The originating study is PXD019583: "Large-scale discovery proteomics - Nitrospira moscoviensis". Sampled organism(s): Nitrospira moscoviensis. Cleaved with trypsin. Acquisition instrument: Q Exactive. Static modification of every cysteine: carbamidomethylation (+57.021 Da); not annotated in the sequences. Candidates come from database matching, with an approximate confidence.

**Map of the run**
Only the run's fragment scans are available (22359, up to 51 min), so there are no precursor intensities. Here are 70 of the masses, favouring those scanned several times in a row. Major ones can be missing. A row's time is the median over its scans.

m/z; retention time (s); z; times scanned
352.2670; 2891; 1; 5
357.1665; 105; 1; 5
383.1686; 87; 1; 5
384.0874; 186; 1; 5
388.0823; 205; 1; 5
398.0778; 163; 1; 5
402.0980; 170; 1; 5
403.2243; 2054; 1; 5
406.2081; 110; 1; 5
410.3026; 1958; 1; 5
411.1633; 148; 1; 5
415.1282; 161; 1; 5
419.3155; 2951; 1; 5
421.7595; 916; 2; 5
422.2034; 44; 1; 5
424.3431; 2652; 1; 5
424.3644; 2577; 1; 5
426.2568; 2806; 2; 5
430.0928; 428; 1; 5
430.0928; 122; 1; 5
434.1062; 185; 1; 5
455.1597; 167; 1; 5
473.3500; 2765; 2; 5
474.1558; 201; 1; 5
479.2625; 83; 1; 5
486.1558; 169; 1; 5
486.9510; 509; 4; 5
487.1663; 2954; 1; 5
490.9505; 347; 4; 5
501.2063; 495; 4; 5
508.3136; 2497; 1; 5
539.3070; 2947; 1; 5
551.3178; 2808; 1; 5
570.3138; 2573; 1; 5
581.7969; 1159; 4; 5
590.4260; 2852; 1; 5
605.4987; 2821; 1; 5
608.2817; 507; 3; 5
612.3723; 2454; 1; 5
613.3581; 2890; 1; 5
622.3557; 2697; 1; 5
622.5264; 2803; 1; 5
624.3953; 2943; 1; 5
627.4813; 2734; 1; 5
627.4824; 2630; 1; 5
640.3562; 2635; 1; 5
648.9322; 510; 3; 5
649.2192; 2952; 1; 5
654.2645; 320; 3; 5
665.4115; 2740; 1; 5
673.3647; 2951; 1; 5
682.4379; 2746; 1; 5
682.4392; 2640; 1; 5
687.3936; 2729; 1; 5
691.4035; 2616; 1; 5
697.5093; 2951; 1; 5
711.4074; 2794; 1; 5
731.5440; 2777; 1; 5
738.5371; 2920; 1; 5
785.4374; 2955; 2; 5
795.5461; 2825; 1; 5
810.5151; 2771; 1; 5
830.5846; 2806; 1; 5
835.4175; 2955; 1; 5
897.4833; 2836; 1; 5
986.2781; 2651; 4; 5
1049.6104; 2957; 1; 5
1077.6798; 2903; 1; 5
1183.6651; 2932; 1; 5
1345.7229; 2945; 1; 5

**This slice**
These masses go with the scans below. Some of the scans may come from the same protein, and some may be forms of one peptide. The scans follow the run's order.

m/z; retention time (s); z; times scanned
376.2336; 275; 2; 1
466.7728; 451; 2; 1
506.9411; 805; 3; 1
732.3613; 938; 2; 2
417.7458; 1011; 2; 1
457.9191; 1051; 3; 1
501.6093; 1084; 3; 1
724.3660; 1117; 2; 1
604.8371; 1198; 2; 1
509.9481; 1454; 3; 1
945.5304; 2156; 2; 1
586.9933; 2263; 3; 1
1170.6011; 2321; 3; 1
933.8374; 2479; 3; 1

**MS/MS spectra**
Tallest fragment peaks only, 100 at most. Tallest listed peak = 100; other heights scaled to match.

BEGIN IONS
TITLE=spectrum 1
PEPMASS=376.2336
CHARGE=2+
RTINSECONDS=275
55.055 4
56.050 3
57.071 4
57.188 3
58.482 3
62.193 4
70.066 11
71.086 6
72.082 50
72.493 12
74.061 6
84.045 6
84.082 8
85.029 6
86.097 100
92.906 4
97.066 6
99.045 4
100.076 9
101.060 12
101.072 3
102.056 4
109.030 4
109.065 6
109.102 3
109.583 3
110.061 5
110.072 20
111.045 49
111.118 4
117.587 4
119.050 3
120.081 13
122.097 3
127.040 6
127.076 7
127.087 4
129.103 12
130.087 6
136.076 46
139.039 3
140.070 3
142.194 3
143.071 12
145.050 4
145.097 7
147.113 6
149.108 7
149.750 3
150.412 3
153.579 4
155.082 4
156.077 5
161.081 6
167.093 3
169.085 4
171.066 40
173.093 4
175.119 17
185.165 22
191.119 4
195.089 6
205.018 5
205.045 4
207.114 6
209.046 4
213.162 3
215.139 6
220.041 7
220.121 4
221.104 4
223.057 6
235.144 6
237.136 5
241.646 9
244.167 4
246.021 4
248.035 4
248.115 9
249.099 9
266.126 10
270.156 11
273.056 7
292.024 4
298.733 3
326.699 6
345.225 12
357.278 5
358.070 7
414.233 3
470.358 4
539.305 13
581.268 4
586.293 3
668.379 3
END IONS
Likeliest peptide: VLGHAVR, very likely
Fragment assignments:
Imm-V 72.082
Imm-L/I 86.097
Imm-H 110.072
y1 175.119
a2 185.165
b2 213.162
y4++ 241.646
internal GHA 266.126
y5++ 270.156
y6++ 326.699
y3 345.225
y5 539.305

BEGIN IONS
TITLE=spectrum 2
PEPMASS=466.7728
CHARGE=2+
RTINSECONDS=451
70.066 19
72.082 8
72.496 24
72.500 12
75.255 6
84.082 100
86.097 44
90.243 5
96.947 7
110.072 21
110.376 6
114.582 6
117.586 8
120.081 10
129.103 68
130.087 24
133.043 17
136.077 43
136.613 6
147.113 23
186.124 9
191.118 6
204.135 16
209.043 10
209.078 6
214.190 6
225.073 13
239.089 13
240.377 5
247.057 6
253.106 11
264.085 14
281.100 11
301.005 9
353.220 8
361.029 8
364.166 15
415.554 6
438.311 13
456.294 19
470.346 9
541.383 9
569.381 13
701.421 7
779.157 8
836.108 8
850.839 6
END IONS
Likeliest peptide: RVTVLCGK, near certain
Fragment assignments:
Imm-V 72.082
Imm-K-NH3 84.082
Imm-L/I 86.097
y1-H2O 129.103
y1-NH3 130.087
Imm-C(cam) 133.043
y1 147.113
y2-H2O 186.124
y2 204.135
y3 364.166
b4 456.294
a5 541.383
b5 569.381

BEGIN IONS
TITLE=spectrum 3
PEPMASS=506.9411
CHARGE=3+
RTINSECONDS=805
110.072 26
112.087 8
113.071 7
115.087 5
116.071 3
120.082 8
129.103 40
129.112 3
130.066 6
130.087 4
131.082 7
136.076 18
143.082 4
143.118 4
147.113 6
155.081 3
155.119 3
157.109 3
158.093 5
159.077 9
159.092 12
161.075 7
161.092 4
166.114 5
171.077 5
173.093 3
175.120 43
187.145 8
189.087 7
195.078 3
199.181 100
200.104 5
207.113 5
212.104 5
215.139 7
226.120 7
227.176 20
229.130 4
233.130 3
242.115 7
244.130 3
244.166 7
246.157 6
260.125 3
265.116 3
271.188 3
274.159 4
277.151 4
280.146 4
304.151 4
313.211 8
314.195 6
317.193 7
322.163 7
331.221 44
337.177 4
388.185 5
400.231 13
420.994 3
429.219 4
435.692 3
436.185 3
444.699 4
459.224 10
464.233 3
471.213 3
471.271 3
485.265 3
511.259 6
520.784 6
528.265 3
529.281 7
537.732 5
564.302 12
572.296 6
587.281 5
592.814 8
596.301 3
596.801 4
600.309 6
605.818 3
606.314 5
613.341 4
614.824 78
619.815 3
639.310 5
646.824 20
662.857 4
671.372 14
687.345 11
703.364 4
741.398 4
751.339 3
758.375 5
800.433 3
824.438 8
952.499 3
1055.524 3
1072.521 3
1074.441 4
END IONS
Likeliest peptide: IITSAQM[Oxidation]QALDRR, very likely
Fragment assignments:
Imm-R-NH3 112.087
y1-H2O 157.109
y1-NH3 158.093
y2++ 166.114
y1 175.120
a2 199.181
b2 227.176
internal TSA-H2O 242.115
internal TSA 260.125
y2-H2O 313.211
y2-NH3 314.195
y2 331.221
internal TSAQ 388.185
y3-NH3 429.219
y10-CH4SO++ 564.302
y10++ 596.301
y10++ isotope 596.801
y5-NH3 613.341
y11-CH4SO++ 614.824
y11++ 646.824
y12-CH4SO++ 671.372
y12++ 703.364
y6-NH3 741.398

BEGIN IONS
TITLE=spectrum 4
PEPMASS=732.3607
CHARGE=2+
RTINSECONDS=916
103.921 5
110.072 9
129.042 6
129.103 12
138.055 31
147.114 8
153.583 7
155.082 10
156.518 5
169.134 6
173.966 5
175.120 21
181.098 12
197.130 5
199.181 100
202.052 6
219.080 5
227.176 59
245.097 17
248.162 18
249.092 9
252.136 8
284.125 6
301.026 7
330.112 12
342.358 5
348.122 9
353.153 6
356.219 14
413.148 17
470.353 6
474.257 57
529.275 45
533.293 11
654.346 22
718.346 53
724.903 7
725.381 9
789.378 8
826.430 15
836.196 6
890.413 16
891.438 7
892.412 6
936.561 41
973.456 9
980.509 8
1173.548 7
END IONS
Likeliest peptide: LLEAM[Oxidation]TAPM[Oxidation]PETK, near certain
Fragment assignments:
y1-H2O 129.103
y1 147.114
a2 199.181
internal AM[Oxidation] 219.080
b2 227.176
internal PM[Oxidation] 245.097
y2 248.162
internal M[Oxidation]T 249.092
internal EAM[Oxidation]-H2O 330.112
internal EAM[Oxidation] 348.122
b3 356.219
y4 474.257
y6-CH4SO 654.346
y6 718.346
y7-CH4SO 725.381
y7 789.378
y8-CH4SO 826.430
y11-CH4SO 1173.548

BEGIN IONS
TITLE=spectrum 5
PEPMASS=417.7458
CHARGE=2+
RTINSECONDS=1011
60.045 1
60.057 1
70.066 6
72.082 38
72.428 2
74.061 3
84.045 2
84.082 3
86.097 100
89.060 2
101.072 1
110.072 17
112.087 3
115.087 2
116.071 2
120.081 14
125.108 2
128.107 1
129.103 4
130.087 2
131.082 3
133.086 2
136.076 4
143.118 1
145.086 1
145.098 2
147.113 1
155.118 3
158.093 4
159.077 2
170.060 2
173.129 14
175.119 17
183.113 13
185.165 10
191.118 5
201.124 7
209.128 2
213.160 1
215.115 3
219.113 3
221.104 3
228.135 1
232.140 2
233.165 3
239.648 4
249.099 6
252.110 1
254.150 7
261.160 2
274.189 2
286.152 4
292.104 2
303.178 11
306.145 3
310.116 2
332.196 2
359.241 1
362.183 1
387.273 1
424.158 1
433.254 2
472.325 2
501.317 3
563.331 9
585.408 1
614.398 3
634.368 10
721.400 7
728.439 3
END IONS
Likeliest peptide: LSAFIAGR, near certain
Fragment assignments:
Imm-S 60.045
Imm-L/I 86.097
Imm-R-NH3 112.087
Imm-F 120.081
internal SA-CO 131.082
y1-NH3 158.093
internal SA 159.077
a2 173.129
y1 175.119
b2-H2O 183.113
internal AF-CO 191.118
b2 201.124
y2-NH3 215.115
internal AF 219.113
y2 232.140
internal FI-CO 233.165
b3-H2O 254.150
internal FI 261.160
y3-NH3 286.152
y3 303.178
internal SAF 306.145
internal AFI 332.196
y5 563.331
y6 634.368
y7 721.400

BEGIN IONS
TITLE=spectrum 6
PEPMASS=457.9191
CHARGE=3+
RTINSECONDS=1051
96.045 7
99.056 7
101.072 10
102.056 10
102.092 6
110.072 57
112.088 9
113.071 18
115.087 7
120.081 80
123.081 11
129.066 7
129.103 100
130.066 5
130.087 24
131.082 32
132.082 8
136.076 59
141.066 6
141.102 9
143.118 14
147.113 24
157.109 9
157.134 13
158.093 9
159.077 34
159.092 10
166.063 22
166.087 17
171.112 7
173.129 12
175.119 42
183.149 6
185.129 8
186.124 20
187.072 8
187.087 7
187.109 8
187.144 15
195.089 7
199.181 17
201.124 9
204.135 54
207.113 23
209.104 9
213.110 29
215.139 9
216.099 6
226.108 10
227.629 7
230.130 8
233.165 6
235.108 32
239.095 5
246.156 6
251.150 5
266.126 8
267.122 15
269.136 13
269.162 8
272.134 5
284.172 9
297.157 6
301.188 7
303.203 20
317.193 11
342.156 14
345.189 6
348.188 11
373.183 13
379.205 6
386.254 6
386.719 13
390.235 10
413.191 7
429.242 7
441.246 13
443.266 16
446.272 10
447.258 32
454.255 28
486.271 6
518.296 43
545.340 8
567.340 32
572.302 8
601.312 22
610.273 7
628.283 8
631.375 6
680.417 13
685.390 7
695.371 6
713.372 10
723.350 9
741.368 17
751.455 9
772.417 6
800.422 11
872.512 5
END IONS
Likeliest peptide: GTFGHAGLIAGSVGK, near certain
Fragment assignments:
Imm-H 110.072
Imm-F 120.081
y1-H2O 129.103
y1-NH3 130.087
a2 131.082
b2-H2O 141.066
y1 147.113
b2 159.077
y2-H2O 186.124
y2-NH3 187.109
y2 204.135
internal AGS 216.099
internal GHA 266.126
y3 303.203
internal FGH 342.156
y4 390.235
internal FGHA 413.191
y5-H2O 429.242
y5 447.258
y6 518.296
b7-H2O 610.273
b7 628.283
y7 631.375
a8 713.372
b8-H2O 723.350
b8 741.368
y10 872.512

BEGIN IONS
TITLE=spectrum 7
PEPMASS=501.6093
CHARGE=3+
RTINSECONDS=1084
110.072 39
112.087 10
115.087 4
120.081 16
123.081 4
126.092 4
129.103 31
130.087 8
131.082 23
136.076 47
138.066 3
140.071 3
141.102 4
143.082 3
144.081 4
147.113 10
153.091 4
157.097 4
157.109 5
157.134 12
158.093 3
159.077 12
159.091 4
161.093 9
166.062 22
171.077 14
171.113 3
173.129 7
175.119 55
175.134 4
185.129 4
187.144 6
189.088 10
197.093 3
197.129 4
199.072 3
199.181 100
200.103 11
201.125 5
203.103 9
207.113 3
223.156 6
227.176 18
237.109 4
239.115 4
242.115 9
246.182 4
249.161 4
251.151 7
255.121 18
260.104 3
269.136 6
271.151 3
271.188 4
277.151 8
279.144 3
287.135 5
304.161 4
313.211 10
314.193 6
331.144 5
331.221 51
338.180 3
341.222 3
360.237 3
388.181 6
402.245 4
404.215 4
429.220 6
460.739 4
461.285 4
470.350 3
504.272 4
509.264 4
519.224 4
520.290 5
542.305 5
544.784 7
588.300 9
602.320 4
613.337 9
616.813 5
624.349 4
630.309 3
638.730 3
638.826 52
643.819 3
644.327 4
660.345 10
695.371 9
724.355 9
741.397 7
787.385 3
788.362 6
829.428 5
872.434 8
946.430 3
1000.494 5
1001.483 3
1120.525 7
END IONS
Compared with scan 3, the neutral mass is about 16.00 Da lighter. Shared peaks include that scan's b2, y1 and y2. Moved by the same mass, divided by the ion's charge: scan 3's y10++ to 588.300, y11++ to 638.826, y12++ to 695.371.
Likeliest peptide: IITSAQMQALDRR, near certain
Fragment assignments:
Imm-R-NH3 112.087
y1-H2O 157.109
y1-NH3 158.093
y1 175.119
a2 199.181
b2 227.176
internal SAQ 287.135
y2-H2O 313.211
y2-NH3 314.193
internal AQM 331.144
y2 331.221
internal TSAQ 388.181
y3-NH3 429.220
y8++ 509.264
y4-NH3 542.305
y9++ 544.784
y10++ 588.300
y5-NH3 613.337
y11-NH3++ 630.309
y11++ 638.826
y12++ 695.371
y6-NH3 741.397
y7-NH3 872.434
y8-NH3 1000.494

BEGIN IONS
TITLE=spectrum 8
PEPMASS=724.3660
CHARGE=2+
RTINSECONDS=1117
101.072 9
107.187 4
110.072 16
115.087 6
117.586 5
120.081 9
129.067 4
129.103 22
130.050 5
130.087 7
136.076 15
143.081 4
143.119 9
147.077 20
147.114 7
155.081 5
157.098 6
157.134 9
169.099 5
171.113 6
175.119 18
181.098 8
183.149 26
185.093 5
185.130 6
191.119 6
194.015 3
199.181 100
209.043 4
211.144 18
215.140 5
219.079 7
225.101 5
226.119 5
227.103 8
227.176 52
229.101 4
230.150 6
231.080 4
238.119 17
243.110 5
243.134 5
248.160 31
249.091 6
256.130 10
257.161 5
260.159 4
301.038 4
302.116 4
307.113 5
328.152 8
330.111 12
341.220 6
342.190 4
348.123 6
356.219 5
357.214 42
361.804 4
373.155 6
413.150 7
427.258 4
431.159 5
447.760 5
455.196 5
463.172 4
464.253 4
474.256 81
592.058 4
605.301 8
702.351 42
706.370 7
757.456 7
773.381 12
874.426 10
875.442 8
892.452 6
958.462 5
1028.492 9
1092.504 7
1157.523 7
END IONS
Compared with scan 4, this peptide measures about 15.99 Da lighter. Recurring here: scan 4's b2, b3, y1, y2 and y4. Shifted by that mass: scan 4's y6 to 702.351, y7 to 773.381.
Likeliest peptide: LLEAM[Oxidation]TAPMPETK, near certain
Fragment assignments:
y1-H2O 129.103
y1-NH3 130.087
y1 147.114
internal AP 169.099
a2 199.181
internal LE-CO 215.140
internal AM[Oxidation] 219.079
internal PE 227.103
b2 227.176
internal PM 229.101
y2-H2O 230.150
internal M[Oxidation]T-H2O 231.080
internal LE 243.134
y2 248.160
internal M[Oxidation]T 249.091
internal PET 328.152
internal EAM[Oxidation]-H2O 330.111
internal EAM[Oxidation] 348.123
b3 356.219
b4 427.258
internal PMPE 455.196
y4 474.256
y5 605.301
y6 702.351
y7 773.381
y8 874.426
y10 1092.504

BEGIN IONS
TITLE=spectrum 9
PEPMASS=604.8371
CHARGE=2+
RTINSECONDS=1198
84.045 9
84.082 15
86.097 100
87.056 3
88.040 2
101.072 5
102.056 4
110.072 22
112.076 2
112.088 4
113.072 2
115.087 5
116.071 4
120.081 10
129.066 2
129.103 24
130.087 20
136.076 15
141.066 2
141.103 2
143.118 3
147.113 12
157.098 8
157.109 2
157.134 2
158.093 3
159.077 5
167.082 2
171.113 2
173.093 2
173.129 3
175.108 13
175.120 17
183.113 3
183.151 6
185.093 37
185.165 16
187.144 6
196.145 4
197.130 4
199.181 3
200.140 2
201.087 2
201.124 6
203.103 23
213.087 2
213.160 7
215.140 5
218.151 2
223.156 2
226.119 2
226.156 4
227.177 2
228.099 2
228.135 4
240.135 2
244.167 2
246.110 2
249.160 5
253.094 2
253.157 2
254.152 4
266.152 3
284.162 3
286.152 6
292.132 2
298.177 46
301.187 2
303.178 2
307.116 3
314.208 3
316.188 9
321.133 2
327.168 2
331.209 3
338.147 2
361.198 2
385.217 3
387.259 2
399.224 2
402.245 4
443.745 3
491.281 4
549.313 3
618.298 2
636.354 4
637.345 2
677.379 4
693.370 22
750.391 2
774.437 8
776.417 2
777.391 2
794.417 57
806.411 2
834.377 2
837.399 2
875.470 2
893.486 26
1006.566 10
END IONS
Likeliest peptide: TTLVTGSFVQR, near certain
Fragment assignments:
Imm-Q-NH3 84.045
Imm-L/I 86.097
Imm-Q 101.072
Imm-R-NH3 112.088
Imm-F 120.081
internal TG-H2O 141.066
y1-H2O 157.109
y1-NH3 158.093
internal TG 159.077
internal VT-CO 173.129
a2 175.108
y1 175.120
internal VT-H2O 183.113
b2-H2O 185.093
internal LV-CO 185.165
internal TL-CO 187.144
internal TL-H2O 197.130
internal VQ-CO 200.140
internal VT 201.124
b2 203.103
internal LV 213.160
internal TL 215.140
internal TGS-H2O 228.099
internal VQ 228.135
internal TGS 246.110
y2-NH3 286.152
internal GSF 292.132
b3-H2O 298.177
y2 303.178
internal TLV 314.208
b3 316.188
y3-NH3 385.217
y3 402.245
y4 549.313
y5 636.354
y6 693.370
y7-H2O 776.417
y7-NH3 777.391
y7 794.417
y8-H2O 875.470
y8 893.486
y9 1006.566

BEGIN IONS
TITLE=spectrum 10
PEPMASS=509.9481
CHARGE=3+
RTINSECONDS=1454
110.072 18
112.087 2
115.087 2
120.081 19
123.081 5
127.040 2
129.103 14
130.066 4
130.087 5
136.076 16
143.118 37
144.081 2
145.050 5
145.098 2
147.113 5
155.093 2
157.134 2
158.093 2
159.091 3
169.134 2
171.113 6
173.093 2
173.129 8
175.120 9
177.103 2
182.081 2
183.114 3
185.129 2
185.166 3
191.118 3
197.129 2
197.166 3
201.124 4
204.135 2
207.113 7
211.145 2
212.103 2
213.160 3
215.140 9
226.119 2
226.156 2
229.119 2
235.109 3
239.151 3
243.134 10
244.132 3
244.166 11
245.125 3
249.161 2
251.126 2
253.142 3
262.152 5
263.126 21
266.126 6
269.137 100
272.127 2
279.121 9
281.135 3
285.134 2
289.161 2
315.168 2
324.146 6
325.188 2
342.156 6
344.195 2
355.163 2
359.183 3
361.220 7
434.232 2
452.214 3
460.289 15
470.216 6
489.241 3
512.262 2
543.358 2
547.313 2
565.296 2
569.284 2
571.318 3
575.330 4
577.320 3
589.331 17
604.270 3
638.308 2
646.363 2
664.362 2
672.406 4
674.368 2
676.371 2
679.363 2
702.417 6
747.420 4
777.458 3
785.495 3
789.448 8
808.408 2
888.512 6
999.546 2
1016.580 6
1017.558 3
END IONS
Likeliest peptide: GLGFHQVSLEVVRS, near certain
Fragment assignments:
Imm-H 110.072
Imm-R-NH3 112.087
Imm-F 120.081
a2 143.118
b2 171.113
y2-NH3 245.125
y2 262.152
internal QVS 315.168
internal GFH 342.156
y3-NH3 344.195
y3 361.220
y4 460.289
internal GFHQ 470.216
b5 512.262
y5-H2O 571.318
y10++ 577.320
y5 589.331
y12++ 679.363
y6 702.417
y7 789.448
b8-H2O 808.408
y8 888.512
y9-NH3 999.546
y9 1016.580

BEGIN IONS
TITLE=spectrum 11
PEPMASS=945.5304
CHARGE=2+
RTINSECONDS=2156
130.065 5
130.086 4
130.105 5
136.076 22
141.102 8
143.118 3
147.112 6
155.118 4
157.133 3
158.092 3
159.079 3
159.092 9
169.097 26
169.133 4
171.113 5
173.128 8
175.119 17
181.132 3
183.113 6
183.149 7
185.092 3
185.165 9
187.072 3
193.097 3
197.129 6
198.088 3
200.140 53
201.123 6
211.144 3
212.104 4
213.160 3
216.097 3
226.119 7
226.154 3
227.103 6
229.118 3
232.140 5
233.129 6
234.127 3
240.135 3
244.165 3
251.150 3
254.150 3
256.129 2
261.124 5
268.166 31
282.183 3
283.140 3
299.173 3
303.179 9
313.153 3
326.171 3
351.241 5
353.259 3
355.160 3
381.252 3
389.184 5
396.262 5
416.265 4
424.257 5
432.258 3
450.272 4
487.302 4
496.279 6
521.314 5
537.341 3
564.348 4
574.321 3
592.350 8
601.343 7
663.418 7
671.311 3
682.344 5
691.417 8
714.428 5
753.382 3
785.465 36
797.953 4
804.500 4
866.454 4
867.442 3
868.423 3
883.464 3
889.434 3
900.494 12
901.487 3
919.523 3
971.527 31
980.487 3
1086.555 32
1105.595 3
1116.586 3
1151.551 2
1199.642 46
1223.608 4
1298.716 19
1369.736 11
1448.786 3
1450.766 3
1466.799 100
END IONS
Likeliest peptide: [Gln->pyro-Glu]-QLAKPAVLDADALNALAGR, near certain
Fragment assignments:
internal PA-CO 141.102
internal AV-CO 143.118
y1-NH3 158.092
internal DA-CO 159.079
internal PA 169.097
internal AV 171.113
y1 175.119
internal VL-CO 185.165
internal DA 187.072
a2 197.129
internal AK 200.140
internal LD-CO 201.123
internal VL 213.160
internal KP 226.154
internal LD 229.118
y2 232.140
a3 268.166
internal ALN 299.173
y3 303.179
internal PAVL 381.252
a4 396.262
y4 416.265
b4 424.257
y5 487.302
internal PAVLD 496.279
b5 521.314
a6 564.348
b6 592.350
y6 601.343
a7 663.418
b7 691.417
y7 714.428
y8 785.465
y16++ 797.953
b8 804.500
y9-NH3 883.464
y9 900.494
b9 919.523
y10 971.527
y11 1086.555
b11 1105.595
y12 1199.642
y13 1298.716
y14 1369.736
y15-H2O 1448.786
y15 1466.799

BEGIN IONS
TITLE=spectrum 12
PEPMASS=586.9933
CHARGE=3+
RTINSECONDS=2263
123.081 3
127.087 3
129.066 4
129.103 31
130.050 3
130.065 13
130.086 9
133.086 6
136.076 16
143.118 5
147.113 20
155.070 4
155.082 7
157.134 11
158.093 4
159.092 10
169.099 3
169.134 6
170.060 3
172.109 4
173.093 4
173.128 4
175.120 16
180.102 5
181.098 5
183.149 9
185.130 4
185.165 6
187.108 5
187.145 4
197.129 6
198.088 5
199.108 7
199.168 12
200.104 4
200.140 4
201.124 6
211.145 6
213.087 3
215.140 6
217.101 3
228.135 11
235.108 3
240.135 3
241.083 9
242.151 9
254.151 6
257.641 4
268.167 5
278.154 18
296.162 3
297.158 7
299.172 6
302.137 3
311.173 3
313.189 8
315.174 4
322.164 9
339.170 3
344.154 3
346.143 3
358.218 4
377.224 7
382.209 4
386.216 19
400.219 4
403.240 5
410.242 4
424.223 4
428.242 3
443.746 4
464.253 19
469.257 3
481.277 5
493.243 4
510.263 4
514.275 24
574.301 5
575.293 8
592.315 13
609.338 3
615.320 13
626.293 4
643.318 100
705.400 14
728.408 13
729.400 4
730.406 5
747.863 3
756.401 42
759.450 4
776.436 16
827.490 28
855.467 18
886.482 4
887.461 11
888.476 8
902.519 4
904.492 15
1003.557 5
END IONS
Likeliest peptide: RSAAQELVQAIQSVMK, near certain
Fragment assignments:
y1-H2O 129.103
y1-NH3 130.086
y1 147.113
internal AI-CO 157.134
b3++ 158.093
internal SV-H2O 169.099
internal AQ-CO 172.109
internal AI 185.130
internal SV 187.108
internal AQ 200.104
internal VQ-CO 200.140
internal VQ 228.135
internal IQ 242.151
b5++ 257.641
y2 278.154
internal VQA 299.172
internal QAI 313.189
b3 315.174
b6++ 322.164
a4 358.218
y3 377.224
b4 386.216
internal AIQS 400.219
b8++ 428.242
y8-H2O++ 443.746
y4 464.253
b5 514.275
y5-H2O 574.301
y5-NH3 575.293
y5 592.315
a6 615.320
b6-NH3 626.293
b6 643.318
y6 705.400
a7 728.408
b7 756.401
y7 776.436
b8 855.467
y8-H2O 886.482
y8-NH3 887.461
y8 904.492
y9 1003.557

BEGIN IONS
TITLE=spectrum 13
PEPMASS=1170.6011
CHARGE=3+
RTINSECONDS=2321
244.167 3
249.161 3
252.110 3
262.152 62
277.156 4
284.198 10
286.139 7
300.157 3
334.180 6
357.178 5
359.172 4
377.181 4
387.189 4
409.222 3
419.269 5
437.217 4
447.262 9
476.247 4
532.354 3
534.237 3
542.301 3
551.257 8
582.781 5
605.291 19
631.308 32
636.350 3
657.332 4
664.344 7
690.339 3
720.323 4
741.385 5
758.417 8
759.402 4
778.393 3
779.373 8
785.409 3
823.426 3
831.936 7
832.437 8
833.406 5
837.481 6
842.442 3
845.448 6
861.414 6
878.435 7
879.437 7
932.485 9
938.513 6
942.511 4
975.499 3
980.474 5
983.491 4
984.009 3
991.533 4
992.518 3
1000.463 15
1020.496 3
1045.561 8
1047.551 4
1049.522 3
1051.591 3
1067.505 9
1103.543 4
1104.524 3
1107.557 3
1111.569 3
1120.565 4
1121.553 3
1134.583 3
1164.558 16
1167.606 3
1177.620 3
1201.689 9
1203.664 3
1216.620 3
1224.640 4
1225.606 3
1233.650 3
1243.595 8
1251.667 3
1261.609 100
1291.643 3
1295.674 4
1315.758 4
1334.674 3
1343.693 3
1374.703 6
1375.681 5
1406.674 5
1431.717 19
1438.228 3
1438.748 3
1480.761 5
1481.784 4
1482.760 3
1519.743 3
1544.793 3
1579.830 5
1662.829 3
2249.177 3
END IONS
Likeliest peptide: LGLYLNQGIDHAGQVTVADIGIPPSFIDEVDSR, near certain
Fragment assignments:
internal LY-CO 249.161
y2 262.152
internal LY 277.156
b3 284.198
internal GID 286.139
internal ADI 300.157
internal GLY 334.180
internal ADIG 357.178
y3-H2O 359.172
y3 377.181
internal TVAD 387.189
a4 419.269
internal IDHA 437.217
b4 447.262
y4 476.247
internal PPSFI 542.301
y10++ 582.781
y5 605.291
y11++ 631.308
y6 720.323
b16-H2O++ 831.936
b16-NH3++ 832.437
y7 833.406
b8-NH3 842.442
y8 980.474
y9 1067.505
y22-H2O++ 1134.583
y10 1164.558
b11 1224.640
y11-H2O 1243.595
y11 1261.609
b12 1295.674
b13-H2O 1334.674
y12 1374.703
y13 1431.717
b14 1480.761
y14 1544.793
b15 1579.830
b22 2249.177

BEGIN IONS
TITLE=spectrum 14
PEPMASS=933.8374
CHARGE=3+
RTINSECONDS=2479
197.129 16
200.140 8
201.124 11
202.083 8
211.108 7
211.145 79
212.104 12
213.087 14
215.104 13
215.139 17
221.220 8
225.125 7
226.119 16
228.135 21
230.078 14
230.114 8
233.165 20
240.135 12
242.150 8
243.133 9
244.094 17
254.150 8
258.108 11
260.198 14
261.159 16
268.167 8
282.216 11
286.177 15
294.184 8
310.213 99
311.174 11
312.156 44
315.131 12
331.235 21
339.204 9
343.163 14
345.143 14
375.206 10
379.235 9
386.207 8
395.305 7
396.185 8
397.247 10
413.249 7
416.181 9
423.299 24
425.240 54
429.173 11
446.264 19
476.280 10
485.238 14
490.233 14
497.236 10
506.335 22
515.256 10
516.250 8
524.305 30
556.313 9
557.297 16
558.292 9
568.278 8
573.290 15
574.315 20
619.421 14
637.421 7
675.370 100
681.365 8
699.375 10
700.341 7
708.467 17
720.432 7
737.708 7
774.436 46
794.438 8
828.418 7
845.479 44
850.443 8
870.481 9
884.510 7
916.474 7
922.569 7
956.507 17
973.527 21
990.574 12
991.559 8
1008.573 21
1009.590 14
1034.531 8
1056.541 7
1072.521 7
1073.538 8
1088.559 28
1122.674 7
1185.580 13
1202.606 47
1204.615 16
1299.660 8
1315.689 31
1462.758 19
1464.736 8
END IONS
Likeliest peptide: DVPLVITLAADGGLFLNDQAVTQDALK as its M+2 isotope, near certain
Fragment assignments:
b2 215.104
internal GGL 228.135
internal DGG 230.078
internal ADG 244.094
internal AAD 258.108
y2 260.198
internal TLA-H2O 268.167
internal TLA 286.177
internal VPL 310.213
b3 312.156
internal DQA 315.131
y3 331.235
internal LND 343.163
internal TQD 345.143
internal FLN 375.206
a4 397.247
internal TQDA 416.181
internal PLVI 423.299
b4 425.240
internal NDQA 429.173
y4 446.264
internal FLND 490.233
b5 524.305
y5-H2O 556.313
y5-NH3 557.297
y5 574.315
y6 675.370
b7-H2O 720.432
y7 774.436
y8 845.479
b9 922.569
y9-NH3 956.507
y9 973.527
y10 1088.559
y11-NH3 1185.580
y11 1202.606
y12 1315.689
y13 1462.758

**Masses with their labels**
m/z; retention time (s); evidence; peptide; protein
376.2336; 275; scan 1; VLGHAVR; nnr
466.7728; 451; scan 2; RVTVLCGK; nnr
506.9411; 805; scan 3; IITSAQM[Oxidation]QALDRR; nnr
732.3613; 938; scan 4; LLEAM[Oxidation]TAPM[Oxidation]PETK; nnr
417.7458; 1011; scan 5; LSAFIAGR; nnr
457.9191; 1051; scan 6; GTFGHAGLIAGSVGK; nnr
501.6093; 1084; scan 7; IITSAQMQALDRR; nnr
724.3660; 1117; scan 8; LLEAM[Oxidation]TAPMPETK; nnr
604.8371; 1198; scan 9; TTLVTGSFVQR; nnr
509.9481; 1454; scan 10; GLGFHQVSLEVVRS; exbD
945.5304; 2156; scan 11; [Gln->pyro-Glu]-QLAKPAVLDADALNALAGR; nnr
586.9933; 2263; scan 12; RSAAQELVQAIQSVMK; Response regulator, LuxR family (A0A0K2GIJ7)
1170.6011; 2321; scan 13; LGLYLNQGIDHAGQVTVADIGIPPSFIDEVDSR; nnr
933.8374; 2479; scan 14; DVPLVITLAADGGLFLNDQAVTQDALK as its M+2 isotope; exbD

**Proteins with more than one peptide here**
- Scans 1, 2, 3, 4, 5, 6, 7, 8, 9, 11 and 13: 9 peptides of Bifunctional NAD(P)H-hydrate repair enzyme (nnr, A0A0K2GIS6). These scans cover residues 4-16, 51-58, 176-182, 194-237, 249-263, 298-310, 322-329 and 354-372 of its 518 residues.
- Scans 10 and 14: 2 peptides of Biopolymer transport protein exbD (exbD, A0A0K2G8T1). These scans cover residues 51-77 and 111-124 of its 124 residues.